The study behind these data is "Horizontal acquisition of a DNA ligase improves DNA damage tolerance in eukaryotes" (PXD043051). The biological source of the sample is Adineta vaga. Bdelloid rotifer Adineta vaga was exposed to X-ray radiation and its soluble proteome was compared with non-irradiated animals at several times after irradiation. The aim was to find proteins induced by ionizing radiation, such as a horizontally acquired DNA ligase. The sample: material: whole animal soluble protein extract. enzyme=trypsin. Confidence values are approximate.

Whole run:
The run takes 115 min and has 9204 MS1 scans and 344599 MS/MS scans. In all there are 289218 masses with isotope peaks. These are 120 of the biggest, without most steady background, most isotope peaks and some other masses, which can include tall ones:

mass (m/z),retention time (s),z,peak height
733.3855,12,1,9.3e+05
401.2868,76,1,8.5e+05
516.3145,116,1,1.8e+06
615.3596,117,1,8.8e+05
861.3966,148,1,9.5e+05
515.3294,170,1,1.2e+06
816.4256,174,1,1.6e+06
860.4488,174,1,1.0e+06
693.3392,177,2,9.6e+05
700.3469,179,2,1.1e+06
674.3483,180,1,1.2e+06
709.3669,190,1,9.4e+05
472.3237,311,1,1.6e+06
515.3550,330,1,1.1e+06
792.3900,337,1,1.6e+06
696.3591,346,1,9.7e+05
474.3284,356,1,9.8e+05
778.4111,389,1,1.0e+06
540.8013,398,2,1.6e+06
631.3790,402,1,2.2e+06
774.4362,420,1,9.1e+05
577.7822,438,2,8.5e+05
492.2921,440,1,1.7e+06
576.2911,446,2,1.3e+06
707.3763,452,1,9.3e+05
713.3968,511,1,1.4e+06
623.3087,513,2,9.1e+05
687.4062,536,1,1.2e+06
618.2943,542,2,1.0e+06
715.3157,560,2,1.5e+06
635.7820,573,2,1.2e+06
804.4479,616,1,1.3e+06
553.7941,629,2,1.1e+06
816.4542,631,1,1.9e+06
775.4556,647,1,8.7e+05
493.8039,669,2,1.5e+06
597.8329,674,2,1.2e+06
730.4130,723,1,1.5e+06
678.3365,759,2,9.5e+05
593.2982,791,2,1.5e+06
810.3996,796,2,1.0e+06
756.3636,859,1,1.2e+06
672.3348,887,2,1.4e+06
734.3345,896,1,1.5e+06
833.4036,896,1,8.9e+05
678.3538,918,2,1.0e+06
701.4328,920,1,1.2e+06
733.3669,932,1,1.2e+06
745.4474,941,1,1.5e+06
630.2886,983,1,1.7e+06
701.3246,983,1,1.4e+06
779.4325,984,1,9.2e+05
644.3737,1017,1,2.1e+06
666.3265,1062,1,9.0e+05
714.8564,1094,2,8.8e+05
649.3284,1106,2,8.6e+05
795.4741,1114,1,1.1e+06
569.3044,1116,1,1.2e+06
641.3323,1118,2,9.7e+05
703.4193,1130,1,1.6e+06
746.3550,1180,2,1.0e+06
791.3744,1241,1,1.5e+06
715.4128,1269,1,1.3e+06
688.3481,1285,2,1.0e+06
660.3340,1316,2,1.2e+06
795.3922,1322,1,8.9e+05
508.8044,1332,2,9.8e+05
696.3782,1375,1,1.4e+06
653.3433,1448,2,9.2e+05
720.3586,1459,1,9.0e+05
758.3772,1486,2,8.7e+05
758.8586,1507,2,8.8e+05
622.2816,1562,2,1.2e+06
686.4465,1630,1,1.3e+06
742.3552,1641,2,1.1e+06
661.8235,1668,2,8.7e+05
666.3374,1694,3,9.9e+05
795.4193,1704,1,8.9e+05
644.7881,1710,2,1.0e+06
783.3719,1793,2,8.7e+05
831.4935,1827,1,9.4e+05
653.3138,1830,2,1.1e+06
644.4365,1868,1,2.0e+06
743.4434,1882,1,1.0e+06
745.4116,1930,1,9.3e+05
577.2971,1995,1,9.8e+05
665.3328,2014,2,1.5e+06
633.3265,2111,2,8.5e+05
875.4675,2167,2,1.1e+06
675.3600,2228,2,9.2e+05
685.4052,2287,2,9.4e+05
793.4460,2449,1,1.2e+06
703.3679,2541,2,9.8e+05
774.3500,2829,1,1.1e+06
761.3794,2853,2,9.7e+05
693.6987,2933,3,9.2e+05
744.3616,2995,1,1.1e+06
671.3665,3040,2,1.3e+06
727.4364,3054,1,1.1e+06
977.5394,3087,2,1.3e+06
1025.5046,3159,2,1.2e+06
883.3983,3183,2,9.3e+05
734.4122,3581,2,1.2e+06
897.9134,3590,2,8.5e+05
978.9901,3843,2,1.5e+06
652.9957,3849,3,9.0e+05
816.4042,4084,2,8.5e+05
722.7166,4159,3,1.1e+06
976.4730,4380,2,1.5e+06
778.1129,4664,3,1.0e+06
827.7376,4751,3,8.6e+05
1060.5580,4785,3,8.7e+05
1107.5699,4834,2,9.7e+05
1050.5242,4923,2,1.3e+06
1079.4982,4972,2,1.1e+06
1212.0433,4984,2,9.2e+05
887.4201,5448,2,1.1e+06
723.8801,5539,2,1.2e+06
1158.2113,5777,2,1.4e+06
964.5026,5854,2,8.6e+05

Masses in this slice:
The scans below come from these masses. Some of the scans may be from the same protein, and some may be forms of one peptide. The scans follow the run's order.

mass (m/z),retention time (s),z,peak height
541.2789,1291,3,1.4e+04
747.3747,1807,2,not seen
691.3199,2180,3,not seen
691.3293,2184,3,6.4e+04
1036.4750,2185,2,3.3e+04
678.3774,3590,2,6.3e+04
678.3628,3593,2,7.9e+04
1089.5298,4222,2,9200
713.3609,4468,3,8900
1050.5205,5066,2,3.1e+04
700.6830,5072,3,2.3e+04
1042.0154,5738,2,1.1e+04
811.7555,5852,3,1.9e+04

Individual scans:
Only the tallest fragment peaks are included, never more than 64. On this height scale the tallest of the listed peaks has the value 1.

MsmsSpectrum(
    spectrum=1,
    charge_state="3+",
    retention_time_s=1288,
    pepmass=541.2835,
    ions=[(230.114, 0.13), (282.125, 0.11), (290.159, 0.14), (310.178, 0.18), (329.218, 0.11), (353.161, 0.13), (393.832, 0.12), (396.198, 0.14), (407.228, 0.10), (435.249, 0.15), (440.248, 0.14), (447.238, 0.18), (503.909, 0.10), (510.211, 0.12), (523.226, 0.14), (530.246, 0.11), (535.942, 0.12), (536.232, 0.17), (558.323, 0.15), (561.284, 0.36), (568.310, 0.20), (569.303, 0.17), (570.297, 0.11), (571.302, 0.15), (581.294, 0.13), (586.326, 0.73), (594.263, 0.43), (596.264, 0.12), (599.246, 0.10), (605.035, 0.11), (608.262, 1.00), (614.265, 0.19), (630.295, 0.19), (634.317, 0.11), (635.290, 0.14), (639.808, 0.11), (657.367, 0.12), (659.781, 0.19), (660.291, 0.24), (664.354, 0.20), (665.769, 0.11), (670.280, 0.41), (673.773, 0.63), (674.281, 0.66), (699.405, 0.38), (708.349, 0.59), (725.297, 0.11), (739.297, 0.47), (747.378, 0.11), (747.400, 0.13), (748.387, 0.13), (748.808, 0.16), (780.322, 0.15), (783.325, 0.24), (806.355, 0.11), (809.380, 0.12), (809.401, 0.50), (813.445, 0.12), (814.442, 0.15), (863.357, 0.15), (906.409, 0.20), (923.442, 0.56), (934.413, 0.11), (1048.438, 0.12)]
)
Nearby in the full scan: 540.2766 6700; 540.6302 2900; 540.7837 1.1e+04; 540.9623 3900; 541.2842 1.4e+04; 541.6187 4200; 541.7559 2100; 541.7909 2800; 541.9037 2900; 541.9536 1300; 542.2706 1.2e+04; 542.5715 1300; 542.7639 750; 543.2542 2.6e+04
Putative peptide: KTVQELNTFNH(ox)FK
Posterior probability: 0.35
Runners-up: -
Ion assignments:
- 586.326: b5
- 708.349: y5
- 923.442: y7
- 809.401: y6
- 699.405: b6
- 561.284: y4
- 906.409: y7-17
- 568.310: b5-18
- 447.238: y3
- 569.303: b5-17
- 440.248: b4-17
- 396.198: y6-18^2
- 813.445: b7
- 747.378: y12^2
- 329.218: b3
- 407.228: b7^2

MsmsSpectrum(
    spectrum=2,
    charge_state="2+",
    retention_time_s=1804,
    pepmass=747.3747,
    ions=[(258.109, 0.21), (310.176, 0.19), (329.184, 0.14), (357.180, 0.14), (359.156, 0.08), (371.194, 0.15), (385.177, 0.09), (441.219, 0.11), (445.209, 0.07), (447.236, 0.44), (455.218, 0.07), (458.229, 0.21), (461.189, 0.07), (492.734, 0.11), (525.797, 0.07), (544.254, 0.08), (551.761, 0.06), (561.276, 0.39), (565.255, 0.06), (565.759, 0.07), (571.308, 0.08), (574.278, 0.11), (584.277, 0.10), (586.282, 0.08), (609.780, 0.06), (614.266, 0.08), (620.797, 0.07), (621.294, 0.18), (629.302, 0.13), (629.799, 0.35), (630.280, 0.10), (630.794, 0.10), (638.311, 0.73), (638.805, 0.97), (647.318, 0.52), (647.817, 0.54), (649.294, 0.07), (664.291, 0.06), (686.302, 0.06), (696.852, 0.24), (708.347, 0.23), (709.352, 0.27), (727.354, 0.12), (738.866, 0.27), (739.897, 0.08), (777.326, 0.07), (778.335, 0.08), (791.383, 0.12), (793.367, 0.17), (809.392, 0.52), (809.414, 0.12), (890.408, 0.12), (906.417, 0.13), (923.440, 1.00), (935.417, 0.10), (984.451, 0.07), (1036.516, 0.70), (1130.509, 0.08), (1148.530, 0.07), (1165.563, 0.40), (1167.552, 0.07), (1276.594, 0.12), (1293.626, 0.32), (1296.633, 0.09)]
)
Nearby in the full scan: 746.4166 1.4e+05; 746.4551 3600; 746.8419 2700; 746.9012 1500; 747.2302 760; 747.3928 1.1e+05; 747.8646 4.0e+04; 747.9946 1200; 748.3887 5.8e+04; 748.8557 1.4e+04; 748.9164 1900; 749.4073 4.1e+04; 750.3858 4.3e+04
Putative peptide: TVQELNTFNH(ox)FK
Posterior probability: 0.50
Runners-up: -
Ion assignments:
- 923.440: y7
- 638.805: y10-17^2
- 638.311: y10-18^2
- 1036.516: y8
- 647.817: y10^2 isotope
- 647.318: y10^2
- 809.392: y6
- 447.236: y3
- 1165.563: y9
- 561.276: y4
- 1293.626: y10
- 738.866: parent-17^2
- 696.852: y11^2
- 708.347: y5
- 258.109: int(QE)
- 458.229: b4
- 371.194: int(QEL)
- 357.180: int(VQE)
- 329.184: b3
- 906.417: y7-17
- 791.383: y6-18
- 1276.594: y10-17
- 574.278: y9-18^2
- 571.308: b5
- 544.254: y4-17
- 1148.530: y9-17

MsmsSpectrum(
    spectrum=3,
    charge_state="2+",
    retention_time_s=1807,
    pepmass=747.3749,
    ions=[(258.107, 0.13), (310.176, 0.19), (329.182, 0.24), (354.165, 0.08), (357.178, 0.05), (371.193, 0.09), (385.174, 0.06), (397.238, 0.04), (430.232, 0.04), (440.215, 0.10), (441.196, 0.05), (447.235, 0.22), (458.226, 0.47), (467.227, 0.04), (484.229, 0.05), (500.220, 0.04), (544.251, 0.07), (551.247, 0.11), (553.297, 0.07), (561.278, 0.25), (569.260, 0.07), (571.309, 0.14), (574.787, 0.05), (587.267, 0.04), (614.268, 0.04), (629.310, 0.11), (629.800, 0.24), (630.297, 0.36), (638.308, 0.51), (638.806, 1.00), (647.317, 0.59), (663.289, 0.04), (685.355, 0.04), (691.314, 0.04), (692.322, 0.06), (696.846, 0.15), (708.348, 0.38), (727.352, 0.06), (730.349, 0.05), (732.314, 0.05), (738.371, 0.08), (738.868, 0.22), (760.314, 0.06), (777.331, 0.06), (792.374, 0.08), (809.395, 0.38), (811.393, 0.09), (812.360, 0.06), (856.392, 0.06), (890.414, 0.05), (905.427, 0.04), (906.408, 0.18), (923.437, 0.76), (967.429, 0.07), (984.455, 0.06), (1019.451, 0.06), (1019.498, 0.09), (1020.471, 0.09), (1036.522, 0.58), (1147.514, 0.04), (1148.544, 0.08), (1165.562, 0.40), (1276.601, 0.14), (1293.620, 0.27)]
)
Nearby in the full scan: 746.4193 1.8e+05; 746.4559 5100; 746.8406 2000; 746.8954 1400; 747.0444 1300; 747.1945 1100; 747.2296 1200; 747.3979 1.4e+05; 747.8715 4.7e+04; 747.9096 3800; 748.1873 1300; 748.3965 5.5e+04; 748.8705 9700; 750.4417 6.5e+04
Putative peptide: TVQELNTFNH(ox)FK
Posterior probability: 0.55
Runners-up: -
Ion assignments:
- 638.806: y10-17^2
- 923.437: y7
- 647.317: y10^2
- 1036.522: y8
- 638.308: y10-18^2
- 458.226: b4
- 1165.562: y9
- 809.395: y6
- 708.348: y5
- 1293.620: y10
- 561.278: y4
- 329.182: b3
- 447.235: y3
- 906.408: y7-17
- 696.846: y11^2
- 1276.601: y10-17
- 571.309: b5
- 258.107: int(QE)
- 440.215: b4-18
- 1019.498: y8-17
- 371.193: int(QEL)
- 738.371: parent-18^2
- 792.374: y6-17
- 1148.544: y9-17
- 553.297: b5-18
- 544.251: y4-17
- 357.178: int(VQE)
- 441.196: b4-17
- 691.314: y5-17
- 430.232: a4
- 905.427: y7-18
- 685.355: b6

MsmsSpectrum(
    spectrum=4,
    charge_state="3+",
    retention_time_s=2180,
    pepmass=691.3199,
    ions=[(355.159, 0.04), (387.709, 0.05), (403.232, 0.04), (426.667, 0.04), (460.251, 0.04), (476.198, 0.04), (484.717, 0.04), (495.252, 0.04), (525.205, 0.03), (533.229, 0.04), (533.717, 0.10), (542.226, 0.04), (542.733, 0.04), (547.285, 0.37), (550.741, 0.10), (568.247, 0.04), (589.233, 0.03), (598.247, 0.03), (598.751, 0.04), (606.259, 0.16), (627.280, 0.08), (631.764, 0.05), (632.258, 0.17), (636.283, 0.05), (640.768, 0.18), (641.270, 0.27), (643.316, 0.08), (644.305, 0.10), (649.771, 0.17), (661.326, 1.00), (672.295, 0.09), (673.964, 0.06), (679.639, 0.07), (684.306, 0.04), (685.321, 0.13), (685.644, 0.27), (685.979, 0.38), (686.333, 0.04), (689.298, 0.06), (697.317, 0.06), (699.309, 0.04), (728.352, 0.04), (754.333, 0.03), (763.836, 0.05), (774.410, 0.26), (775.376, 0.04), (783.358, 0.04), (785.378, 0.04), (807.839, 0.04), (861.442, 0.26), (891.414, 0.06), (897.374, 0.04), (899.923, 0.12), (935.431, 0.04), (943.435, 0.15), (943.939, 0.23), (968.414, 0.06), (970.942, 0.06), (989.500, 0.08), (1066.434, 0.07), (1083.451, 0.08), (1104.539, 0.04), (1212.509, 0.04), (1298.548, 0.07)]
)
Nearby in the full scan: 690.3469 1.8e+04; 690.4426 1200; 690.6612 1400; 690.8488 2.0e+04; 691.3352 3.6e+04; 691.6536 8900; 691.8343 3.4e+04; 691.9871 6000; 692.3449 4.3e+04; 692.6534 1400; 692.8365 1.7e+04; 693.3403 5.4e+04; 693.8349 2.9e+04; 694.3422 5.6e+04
Putative peptide: WSNTQHDVDQSINSGLDR
Posterior probability: 0.99
Runners-up: -
Ion assignments:
- 661.326: y6
- 685.979: parent-17^3 isotope
- 547.285: y5
- 685.644: parent-17^3
- 641.270: b11-17^2
- 861.442: y8
- 774.410: y7
- 943.939: y17^2 isotope
- 640.768: b11-18^2
- 649.771: b11^2
- 606.259: b10^2
- 943.435: y17^2
- 685.321: parent-18^3
- 899.923: y16^2
- 644.305: y6-17
- 533.717: b9-17^2
- 989.500: y9
- 1083.451: b9
- 643.316: y6-18
- 1298.548: b11
- 1066.434: b9-17
- 968.414: b8
- 697.317: b12-18^2
- 891.414: y16-17^2
- 387.709: y7^2
- 542.733: b9^2 isotope
- 1104.539: y10
- 783.358: y14-18^2
- 460.251: y4
- 426.667: b7-17^2
- 476.198: b8-17^2
- 403.232: y3
- 542.226: b9^2
- 495.252: y9^2
- 728.352: y13^2
- 484.717: b8^2
- 533.229: b9-18^2
- 754.333: b6

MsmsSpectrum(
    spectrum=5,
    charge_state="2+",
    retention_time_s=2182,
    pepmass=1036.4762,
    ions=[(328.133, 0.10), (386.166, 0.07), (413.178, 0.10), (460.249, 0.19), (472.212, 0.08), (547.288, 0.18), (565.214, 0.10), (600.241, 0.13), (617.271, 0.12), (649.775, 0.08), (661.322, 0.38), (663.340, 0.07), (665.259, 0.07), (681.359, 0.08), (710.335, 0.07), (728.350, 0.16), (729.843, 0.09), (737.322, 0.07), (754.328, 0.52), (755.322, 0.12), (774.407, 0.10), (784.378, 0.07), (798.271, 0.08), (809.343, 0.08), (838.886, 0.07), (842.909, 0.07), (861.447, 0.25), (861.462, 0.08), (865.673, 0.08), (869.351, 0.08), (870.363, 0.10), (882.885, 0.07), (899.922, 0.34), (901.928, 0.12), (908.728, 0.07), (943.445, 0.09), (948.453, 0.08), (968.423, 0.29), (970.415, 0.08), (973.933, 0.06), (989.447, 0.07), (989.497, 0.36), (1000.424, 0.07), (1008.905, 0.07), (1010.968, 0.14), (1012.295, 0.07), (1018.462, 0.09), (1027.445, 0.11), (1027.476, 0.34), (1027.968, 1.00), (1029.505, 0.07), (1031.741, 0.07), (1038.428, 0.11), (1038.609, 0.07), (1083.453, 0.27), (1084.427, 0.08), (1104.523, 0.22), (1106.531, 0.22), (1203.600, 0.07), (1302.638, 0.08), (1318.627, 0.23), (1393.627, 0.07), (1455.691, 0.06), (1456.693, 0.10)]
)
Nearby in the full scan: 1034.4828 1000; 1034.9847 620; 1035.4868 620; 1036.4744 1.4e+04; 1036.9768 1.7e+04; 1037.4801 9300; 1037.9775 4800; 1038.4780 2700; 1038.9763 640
Same neutral mass as scan 4, at another charge and at about the same time. The peaks in common include that scan's y6, y7, y8, y9, y10, y13^2, y16^2 and y17^2.
Putative peptide: WSNTQHDVDQSINSGLDR
Posterior probability: 0.99
Runners-up: -
Ion assignments:
- 1027.968: parent-17^2
- 754.328: b6
- 661.322: y6
- 989.497: y9
- 1027.476: parent-18^2
- 899.922: y16^2
- 968.423: b8
- 1083.453: b9
- 861.447: y8
- 1318.627: y12
- 1104.523: y10
- 460.249: y4
- 547.288: y5
- 728.350: y13^2
- 600.241: b5-17
- 617.271: b5
- 774.407: y7
- 1456.693: y13 isotope
- 943.445: y17^2
- 869.351: b7
- 649.775: b11^2
- 882.885: b16-18^2
- 1203.600: y11
- 1393.627: b12-18
- 842.909: y15^2
- 1455.691: y13

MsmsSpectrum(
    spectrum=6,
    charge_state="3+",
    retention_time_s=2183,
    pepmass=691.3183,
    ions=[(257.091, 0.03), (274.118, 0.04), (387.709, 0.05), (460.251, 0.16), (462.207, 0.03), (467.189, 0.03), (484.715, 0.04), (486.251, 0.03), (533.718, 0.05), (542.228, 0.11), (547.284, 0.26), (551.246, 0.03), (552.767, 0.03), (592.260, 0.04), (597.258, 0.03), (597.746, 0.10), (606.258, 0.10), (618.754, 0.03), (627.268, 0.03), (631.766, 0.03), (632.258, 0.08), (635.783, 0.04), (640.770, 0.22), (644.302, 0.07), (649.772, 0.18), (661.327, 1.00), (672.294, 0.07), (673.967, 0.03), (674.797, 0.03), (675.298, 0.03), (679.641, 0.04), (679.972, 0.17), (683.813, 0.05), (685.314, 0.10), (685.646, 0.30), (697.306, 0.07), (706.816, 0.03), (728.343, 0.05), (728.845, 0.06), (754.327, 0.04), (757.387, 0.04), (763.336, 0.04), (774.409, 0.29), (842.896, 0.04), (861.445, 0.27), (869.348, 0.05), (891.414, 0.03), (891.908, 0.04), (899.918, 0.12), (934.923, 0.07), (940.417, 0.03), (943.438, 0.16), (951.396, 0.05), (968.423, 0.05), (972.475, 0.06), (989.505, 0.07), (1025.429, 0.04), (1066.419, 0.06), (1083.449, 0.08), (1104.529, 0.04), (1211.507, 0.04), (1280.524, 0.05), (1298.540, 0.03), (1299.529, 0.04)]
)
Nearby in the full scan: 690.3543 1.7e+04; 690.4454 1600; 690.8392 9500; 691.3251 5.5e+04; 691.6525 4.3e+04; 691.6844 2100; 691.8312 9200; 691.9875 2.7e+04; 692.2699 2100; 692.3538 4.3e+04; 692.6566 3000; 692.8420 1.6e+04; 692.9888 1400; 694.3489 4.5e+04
The same neutral mass as scan 5, at another charge and at about the same time. Recurring here: that scan's y7, y8, y9, y10, y13^2, y15^2, y16^2 and y17^2.
Putative peptide: WSNTQHDVDQSINSGLDR
Posterior probability: 0.99
Runners-up: -
Ion assignments:
- 661.327: y6
- 685.646: parent-17^3
- 774.409: y7
- 861.445: y8
- 547.284: y5
- 640.770: b11-18^2
- 649.772: b11^2
- 943.438: y17^2
- 460.251: y4
- 899.918: y16^2
- 542.228: b9^2
- 685.314: parent-18^3
- 597.746: b10-17^2
- 606.258: b10^2
- 1083.449: b9
- 989.505: y9
- 644.302: y6-17
- 934.923: y17-17^2
- 697.306: b12-18^2
- 972.475: y9-17
- 728.845: y13^2 isotope
- 1066.419: b9-17
- 968.423: b8
- 387.709: y7^2
- 1280.524: b11-18
- 533.718: b9-17^2
- 869.348: b7
- 951.396: b8-17
- 728.343: y13^2
- 891.908: b16^2
- 484.715: b8^2
- 1104.529: y10
- 757.387: y7-17
- 842.896: y15^2
- 754.327: b6
- 1211.507: b10
- 274.118: b2
- 763.336: b13^2
- 552.767: y10^2
- 940.417: b17-18^2
- 467.189: int(HDVD)
- 486.251: y9-18^2
- 1298.540: b11
- 597.258: b10-18^2
- 891.414: y16-17^2

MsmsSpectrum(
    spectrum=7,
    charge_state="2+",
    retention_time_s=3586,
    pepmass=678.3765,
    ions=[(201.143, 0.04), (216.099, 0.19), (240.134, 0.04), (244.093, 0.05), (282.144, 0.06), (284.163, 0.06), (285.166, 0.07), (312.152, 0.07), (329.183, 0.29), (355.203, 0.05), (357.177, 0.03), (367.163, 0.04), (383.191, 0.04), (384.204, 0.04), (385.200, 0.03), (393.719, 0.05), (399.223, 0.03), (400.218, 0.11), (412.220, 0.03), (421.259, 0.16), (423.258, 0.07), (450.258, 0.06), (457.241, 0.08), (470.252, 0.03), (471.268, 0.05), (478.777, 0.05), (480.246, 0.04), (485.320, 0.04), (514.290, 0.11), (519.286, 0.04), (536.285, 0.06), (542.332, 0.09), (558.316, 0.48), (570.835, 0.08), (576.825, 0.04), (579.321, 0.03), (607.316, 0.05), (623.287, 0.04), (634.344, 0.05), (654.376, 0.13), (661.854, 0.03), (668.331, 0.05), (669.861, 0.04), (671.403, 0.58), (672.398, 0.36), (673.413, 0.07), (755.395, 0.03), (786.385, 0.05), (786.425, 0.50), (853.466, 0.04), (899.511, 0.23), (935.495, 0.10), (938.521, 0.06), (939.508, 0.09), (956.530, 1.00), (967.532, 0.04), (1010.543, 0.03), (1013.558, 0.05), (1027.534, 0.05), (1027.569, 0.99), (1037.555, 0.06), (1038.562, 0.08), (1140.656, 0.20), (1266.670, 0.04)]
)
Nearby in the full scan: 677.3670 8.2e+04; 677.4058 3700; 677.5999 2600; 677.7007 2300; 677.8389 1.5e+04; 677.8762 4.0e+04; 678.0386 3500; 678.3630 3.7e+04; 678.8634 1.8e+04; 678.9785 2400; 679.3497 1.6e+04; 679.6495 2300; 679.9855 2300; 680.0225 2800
Putative peptide: TNIAGLDIHFVR
Posterior probability: 0.99
Runners-up: -
Ion assignments:
- 956.530: y8
- 1027.569: y9
- 671.403: y5
- 786.425: y6
- 558.316: y4
- 329.183: b3
- 899.511: y7
- 1140.656: y10
- 216.099: b2
- 421.259: y3
- 654.376: y5-17
- 400.218: b4
- 514.290: y9^2
- 935.495: b9
- 939.508: y8-17
- 457.241: b5
- 570.835: y10^2
- 312.152: b3-17
- 450.258: y7^2
- 938.521: y8-18
- 478.777: y8^2
- 393.719: y6^2
- 668.331: b7-17
- 384.204: int(HFV)
- 669.861: parent-17^2
- 383.191: b4-17
- 1010.543: y9-17
- 385.200: y6-17^2
- 399.223: int(GLDI)
- 470.252: y8-17^2
- 357.177: int(AGLD)

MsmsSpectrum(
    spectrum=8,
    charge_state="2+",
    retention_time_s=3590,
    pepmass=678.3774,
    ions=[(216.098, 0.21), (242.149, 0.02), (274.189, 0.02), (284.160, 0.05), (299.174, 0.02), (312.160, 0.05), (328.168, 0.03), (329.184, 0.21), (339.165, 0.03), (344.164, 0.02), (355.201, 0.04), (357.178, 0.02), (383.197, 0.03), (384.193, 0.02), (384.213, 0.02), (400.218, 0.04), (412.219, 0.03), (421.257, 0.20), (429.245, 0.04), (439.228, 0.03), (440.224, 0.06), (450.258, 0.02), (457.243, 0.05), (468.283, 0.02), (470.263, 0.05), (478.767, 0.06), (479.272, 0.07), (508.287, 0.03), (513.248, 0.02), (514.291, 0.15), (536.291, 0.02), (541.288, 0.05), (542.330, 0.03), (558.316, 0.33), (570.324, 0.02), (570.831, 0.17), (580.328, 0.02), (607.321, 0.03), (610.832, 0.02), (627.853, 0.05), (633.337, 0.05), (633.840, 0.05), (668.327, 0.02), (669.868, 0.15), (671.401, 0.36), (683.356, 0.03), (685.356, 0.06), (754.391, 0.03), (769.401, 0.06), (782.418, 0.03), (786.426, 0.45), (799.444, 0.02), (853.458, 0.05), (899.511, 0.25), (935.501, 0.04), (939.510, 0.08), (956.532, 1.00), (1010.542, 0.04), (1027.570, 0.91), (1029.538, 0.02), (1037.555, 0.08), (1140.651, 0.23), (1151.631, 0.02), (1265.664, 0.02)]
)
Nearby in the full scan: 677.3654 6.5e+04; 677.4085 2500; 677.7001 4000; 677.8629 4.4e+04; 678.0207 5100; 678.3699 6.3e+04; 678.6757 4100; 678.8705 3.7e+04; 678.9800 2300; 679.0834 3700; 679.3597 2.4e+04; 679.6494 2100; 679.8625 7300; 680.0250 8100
The same precursor as scan 7 and at about the same time. Recurring here: scan 7's y7, y7^2, y8, y8^2, y9, y9^2, y10 and y10^2.
Putative peptide: TNIAGLDIHFVR
Posterior probability: 0.99
Runners-up: -
Ion assignments:
- 956.532: y8
- 1027.570: y9
- 786.426: y6
- 671.401: y5
- 558.316: y4
- 899.511: y7
- 1140.651: y10
- 216.098: b2
- 329.184: b3
- 421.257: y3
- 570.831: y10^2
- 669.868: parent-17^2
- 514.291: y9^2
- 939.510: y8-17
- 769.401: y6-17
- 685.356: b7
- 478.767: y8^2
- 457.243: b5
- 541.288: y4-17
- 627.853: y11^2
- 470.263: y8-17^2
- 312.160: b3-17
- 400.218: b4
- 935.501: b9
- 1010.542: y9-17
- 429.245: a5
- 383.197: b4-17
- 542.330: a6
- 439.228: b5-18
- 570.324: b6
- 450.258: y7^2
- 513.248: int(DIHF)
- 299.174: int(NIA)
- 242.149: int(IAG)
- 668.327: b7-17
- 357.178: int(AGLD)
- 274.189: y2

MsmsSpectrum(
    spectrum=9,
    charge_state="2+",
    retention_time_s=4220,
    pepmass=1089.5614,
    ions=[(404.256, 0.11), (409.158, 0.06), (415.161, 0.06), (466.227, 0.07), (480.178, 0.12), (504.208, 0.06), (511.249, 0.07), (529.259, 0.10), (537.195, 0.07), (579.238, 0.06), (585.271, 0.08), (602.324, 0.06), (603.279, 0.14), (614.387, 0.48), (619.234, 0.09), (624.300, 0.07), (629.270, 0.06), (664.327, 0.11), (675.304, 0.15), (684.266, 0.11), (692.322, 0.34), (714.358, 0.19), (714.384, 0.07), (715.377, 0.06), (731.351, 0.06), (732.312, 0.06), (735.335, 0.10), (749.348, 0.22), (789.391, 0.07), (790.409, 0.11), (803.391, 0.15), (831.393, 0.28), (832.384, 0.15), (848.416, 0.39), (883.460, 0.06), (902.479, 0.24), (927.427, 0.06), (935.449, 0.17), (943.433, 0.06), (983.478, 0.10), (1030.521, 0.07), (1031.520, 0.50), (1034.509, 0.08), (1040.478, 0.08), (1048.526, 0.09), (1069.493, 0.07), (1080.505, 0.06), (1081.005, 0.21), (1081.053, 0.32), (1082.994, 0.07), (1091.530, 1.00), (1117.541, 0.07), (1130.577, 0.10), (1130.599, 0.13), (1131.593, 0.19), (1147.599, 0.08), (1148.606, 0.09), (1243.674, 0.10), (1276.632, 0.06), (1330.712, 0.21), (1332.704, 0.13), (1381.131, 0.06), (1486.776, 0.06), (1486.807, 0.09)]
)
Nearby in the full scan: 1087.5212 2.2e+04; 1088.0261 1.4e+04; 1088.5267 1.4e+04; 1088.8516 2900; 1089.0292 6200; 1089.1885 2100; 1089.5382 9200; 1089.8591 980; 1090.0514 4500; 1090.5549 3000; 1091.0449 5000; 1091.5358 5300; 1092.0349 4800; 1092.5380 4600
Putative peptide: VIDSNYGVSLVEC(cam)QPITGVK
Posterior probability: 0.99
Runners-up: -
Ion assignments:
- 1031.520: y9
- 614.387: y6
- 848.416: b8
- 692.322: b6
- 1081.053: parent-17^2
- 831.393: b8-17
- 902.479: y8
- 749.348: b7
- 1330.712: y12
- 935.449: b9
- 675.304: b6-17
- 404.256: y4
- 664.327: a6
- 983.478: y18^2
- 1243.674: y11
- 529.259: b5
- 1130.577: y10
- 1048.526: b10
- 1486.807: y14
- 1148.606: b11 isotope
- 1147.599: b11
- 1030.521: b10-18
- 511.249: b5-18
- 715.377: y13^2
- 732.312: b7-17
- 1276.632: b12

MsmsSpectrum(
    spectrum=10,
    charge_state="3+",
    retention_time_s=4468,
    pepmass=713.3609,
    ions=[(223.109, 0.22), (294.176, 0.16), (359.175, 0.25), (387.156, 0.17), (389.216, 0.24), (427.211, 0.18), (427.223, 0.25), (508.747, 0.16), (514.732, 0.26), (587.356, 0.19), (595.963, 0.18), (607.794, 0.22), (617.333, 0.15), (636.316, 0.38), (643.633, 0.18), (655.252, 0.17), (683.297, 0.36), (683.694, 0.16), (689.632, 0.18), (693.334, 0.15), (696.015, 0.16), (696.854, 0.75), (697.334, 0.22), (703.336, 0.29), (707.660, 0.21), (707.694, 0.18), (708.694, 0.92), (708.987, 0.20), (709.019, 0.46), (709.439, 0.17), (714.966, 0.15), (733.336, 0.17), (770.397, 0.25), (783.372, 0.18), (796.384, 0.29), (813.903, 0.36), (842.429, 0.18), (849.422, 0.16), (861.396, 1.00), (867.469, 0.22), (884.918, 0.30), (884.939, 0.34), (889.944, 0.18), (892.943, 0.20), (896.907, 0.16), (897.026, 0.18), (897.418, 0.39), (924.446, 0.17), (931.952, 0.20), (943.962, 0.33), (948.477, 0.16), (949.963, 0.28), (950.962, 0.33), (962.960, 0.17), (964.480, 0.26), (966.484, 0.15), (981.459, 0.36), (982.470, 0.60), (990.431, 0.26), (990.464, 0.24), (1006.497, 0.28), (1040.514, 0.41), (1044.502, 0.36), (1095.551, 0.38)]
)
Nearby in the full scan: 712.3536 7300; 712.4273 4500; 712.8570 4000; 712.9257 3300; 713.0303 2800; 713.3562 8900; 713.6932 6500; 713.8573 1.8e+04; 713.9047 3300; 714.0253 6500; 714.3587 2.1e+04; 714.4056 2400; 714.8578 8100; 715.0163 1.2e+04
Putative peptide: SHISPNFNFLGQLSEYER
Posterior probability: 0.90
Runners-up: -
Ion assignments:
- 982.470: b17^2
- 897.418: b8
- 636.316: b6
- 1044.502: b9
- 683.297: y5
- 981.459: y8
- 796.384: y6
- 607.794: b11^2
- 707.660: parent-17^3
- 783.372: b7
- 924.446: y7
- 948.477: y16-18^2

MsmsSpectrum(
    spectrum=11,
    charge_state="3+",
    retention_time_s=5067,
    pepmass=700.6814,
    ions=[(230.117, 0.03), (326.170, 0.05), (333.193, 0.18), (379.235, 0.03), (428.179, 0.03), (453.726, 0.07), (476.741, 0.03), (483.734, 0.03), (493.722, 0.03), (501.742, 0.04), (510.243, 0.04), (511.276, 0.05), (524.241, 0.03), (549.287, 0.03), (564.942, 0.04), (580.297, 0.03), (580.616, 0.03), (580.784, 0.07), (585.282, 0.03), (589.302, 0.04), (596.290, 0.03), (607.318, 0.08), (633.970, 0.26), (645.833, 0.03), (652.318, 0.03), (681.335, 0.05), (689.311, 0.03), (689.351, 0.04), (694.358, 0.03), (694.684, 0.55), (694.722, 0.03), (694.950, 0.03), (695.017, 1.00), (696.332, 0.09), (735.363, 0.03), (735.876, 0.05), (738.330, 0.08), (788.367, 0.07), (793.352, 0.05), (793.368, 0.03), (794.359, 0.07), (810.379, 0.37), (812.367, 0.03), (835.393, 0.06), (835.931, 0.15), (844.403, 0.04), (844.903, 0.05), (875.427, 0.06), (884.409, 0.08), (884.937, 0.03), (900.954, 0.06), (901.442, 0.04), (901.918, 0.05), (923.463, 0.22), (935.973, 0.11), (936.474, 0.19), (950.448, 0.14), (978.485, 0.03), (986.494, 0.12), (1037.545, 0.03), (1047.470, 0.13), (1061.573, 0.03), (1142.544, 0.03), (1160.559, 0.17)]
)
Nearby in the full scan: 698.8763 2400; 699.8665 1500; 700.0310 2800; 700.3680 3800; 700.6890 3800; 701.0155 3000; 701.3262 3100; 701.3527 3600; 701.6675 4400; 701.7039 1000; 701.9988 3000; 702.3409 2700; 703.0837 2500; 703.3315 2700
Putative peptide: QTAESVREYLINTFDWK
Posterior probability: 0.99
Runners-up: -
Ion assignments:
- 695.017: parent-17^3
- 694.684: parent-18^3
- 810.379: y6
- 923.463: y7
- 936.474: y15^2 isotope
- 333.193: y2
- 1160.559: b10-17
- 835.931: y13^2
- 1047.470: b9-17
- 986.494: y16^2
- 935.973: y15^2
- 696.332: y5
- 884.409: b8-17
- 453.726: y7-17^2
- 580.784: b10-17^2
- 875.427: b15-18^2
- 793.352: y6-17
- 589.302: b10^2
- 901.442: b8
- 580.297: b10-18^2
- 524.241: b9-17^2
- 645.833: b11^2
- 230.117: b2

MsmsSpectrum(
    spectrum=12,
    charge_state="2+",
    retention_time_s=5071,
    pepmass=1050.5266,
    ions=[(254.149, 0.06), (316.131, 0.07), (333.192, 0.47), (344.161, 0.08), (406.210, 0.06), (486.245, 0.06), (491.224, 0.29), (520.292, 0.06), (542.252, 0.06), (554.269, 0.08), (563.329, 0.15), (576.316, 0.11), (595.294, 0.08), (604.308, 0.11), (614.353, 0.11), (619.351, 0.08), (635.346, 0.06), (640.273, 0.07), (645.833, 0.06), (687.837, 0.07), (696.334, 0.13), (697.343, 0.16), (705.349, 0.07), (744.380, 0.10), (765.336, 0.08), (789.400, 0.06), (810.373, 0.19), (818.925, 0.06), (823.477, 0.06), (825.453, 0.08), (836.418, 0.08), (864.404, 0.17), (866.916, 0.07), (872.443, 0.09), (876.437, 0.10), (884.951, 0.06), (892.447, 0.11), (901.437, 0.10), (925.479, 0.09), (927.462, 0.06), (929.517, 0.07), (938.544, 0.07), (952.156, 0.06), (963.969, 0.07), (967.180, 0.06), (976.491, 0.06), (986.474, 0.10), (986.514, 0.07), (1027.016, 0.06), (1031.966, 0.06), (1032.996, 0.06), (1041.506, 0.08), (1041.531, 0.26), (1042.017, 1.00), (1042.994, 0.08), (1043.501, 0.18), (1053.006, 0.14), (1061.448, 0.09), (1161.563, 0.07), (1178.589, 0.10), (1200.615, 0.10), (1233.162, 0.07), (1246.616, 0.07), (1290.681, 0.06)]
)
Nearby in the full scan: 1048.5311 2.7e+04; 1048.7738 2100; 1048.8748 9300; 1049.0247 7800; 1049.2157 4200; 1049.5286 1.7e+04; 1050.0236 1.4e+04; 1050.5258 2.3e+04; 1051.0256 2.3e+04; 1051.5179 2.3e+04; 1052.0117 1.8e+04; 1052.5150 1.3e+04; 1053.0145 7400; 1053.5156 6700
The same neutral mass as scan 11, in a different charge state and at about the same time. The peaks in common include that scan's b8, b11^2, y2, y5, y6 and y16^2.
Putative peptide: QTAESVREYLINTFDWK
Posterior probability: 0.90
Runners-up: -
Ion assignments:
- 1042.017: parent-17^2
- 333.192: y2
- 810.373: y6
- 696.334: y5
- 744.380: b13-18^2
- 901.437: b8
- 595.294: y4
- 1041.506: parent-18^2
- 986.514: y16^2
- 645.833: b11^2
- 1290.681: b11
- 927.462: y15-17^2
Likely interfering peptide: ASGQFIC(cam)VLDDDDVFLQR (2+), giving b5 491.224, y4 563.329, b6 604.308, y7 892.447, b9 976.491

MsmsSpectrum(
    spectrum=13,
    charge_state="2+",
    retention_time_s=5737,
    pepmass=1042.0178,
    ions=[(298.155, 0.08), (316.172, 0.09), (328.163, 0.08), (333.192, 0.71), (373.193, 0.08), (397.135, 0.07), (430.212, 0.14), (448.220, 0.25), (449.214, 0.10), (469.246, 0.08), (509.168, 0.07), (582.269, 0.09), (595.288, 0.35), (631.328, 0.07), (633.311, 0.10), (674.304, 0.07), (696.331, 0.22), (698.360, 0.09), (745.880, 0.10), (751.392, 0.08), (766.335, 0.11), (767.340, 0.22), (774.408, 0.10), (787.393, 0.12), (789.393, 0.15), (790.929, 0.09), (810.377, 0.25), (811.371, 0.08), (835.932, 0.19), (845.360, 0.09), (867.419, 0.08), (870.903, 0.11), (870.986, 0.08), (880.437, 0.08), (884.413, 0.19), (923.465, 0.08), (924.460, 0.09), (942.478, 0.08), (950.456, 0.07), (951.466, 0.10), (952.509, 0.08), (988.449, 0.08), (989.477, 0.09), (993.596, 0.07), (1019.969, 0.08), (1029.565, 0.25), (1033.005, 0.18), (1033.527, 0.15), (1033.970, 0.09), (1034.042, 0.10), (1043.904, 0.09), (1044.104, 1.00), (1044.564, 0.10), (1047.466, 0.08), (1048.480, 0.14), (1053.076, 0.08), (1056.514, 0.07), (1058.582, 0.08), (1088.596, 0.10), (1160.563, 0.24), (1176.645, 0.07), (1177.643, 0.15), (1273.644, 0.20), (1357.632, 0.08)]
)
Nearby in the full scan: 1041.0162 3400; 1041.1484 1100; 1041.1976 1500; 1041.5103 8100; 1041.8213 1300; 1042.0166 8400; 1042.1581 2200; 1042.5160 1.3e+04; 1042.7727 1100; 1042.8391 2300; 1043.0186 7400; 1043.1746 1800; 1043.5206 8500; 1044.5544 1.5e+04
Compared with scan 11, this peptide measures about 17.00 Da lighter. The peaks in common include that scan's y2, y5, y6, y7 and y13^2.
Putative peptide: (pyro)-QTAESVREYLINTFDWK
Posterior probability: 0.99
Runners-up: -
Ion assignments:
- 333.192: y2
- 595.288: y4
- 448.220: y3
- 810.377: y6
- 1160.563: b10
- 696.331: y5
- 1273.644: b11
- 835.932: y13^2
- 884.413: b8
- 1033.005: parent-18^2
- 430.212: y3-18
- 449.214: int(REY)
- 924.460: y7 isotope
- 1047.466: b9
- 923.465: y7

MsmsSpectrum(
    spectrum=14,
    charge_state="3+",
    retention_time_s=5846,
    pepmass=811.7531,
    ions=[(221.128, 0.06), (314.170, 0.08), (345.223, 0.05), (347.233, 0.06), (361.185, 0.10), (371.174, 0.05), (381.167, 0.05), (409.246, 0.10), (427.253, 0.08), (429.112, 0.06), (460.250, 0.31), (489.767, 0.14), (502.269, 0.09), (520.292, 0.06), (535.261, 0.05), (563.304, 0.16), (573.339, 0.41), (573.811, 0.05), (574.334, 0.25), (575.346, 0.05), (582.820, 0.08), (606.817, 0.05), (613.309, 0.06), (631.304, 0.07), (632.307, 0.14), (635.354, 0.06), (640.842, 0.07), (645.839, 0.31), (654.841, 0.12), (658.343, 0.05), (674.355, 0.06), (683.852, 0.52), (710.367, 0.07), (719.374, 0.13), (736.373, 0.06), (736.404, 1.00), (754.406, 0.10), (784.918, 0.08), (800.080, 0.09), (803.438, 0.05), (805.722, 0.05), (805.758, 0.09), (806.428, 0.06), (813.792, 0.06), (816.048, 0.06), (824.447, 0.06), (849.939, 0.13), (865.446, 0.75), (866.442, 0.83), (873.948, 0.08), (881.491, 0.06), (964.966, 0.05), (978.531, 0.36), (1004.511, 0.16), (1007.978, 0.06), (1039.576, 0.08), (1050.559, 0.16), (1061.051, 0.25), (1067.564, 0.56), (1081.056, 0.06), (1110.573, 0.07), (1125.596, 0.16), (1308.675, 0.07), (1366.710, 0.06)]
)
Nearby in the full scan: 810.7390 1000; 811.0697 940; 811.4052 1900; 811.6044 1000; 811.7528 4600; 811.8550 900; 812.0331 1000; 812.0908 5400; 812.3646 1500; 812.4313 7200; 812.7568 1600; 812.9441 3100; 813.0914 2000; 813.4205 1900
Putative peptide: unassigned

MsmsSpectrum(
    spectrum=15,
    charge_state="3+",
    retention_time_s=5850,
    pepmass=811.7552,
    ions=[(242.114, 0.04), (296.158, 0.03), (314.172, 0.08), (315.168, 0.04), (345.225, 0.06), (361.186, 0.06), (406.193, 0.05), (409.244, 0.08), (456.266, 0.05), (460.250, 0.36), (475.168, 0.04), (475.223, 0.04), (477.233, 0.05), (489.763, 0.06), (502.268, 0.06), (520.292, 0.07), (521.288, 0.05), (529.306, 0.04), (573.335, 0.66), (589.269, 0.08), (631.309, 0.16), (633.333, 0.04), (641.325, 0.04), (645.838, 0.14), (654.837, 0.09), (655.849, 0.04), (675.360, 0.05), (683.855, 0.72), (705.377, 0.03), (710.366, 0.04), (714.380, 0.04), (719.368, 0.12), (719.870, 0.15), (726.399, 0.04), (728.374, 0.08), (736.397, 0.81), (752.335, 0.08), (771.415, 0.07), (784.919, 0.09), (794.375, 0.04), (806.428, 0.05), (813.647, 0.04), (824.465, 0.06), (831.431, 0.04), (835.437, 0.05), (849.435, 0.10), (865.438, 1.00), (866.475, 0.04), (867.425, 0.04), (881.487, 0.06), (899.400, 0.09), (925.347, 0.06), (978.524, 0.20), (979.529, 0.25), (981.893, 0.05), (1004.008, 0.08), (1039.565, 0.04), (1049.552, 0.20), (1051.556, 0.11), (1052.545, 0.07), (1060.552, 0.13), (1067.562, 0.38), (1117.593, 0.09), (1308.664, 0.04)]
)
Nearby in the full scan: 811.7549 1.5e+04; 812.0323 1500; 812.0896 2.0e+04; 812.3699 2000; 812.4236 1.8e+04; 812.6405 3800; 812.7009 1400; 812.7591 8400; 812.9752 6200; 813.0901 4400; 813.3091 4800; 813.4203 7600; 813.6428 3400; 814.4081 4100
Putative peptide: none found

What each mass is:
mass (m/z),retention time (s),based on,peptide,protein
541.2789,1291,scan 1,KTVQELNTFNH(ox)FK (only a guess),"Epoxide hydrolase (A0A816G1R3), if the peptide is right"
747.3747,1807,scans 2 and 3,TVQELNTFNH(ox)FK (uncertain),"Epoxide hydrolase (A0A816G1R3), if the peptide is right"
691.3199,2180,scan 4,WSNTQHDVDQSINSGLDR,Epoxide hydrolase (A0A816G1R3)
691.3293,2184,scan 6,WSNTQHDVDQSINSGLDR,Epoxide hydrolase (A0A816G1R3)
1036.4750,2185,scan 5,WSNTQHDVDQSINSGLDR,Epoxide hydrolase (A0A816G1R3)
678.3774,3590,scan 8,TNIAGLDIHFVR,Epoxide hydrolase (A0A816G1R3)
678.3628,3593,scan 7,TNIAGLDIHFVR,Epoxide hydrolase (A0A816G1R3)
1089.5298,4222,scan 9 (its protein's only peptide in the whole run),VIDSNYGVSLVEC(cam)QPITGVK,"Pseudouridylate synthase RPUSD4, mitochondrial (A0A819SR02) (rests on one peptide)"
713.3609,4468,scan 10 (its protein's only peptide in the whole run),SHISPNFNFLGQLSEYER,protein-tyrosine-phosphatase (A0A815HU60) (rests on one peptide)
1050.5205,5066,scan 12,QTAESVREYLINTFDWK,Epoxide hydrolase (A0A816G1R3)
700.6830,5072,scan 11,QTAESVREYLINTFDWK,Epoxide hydrolase (A0A816G1R3)
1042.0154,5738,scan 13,(pyro)-QTAESVREYLINTFDWK,Epoxide hydrolase (A0A816G1R3)
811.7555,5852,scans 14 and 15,unlabelled,-

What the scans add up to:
- Scans 4, 5, 6, 7, 8, 11, 12 and 13: 3 peptides of Epoxide hydrolase (XAT740_LOCUS58346, A0A816G1R3, Adineta ricciae). These scans cover residues 103-119, 133-144 and 343-360 of its 468 residues. Scans 1, 2 and 3 may belong here too.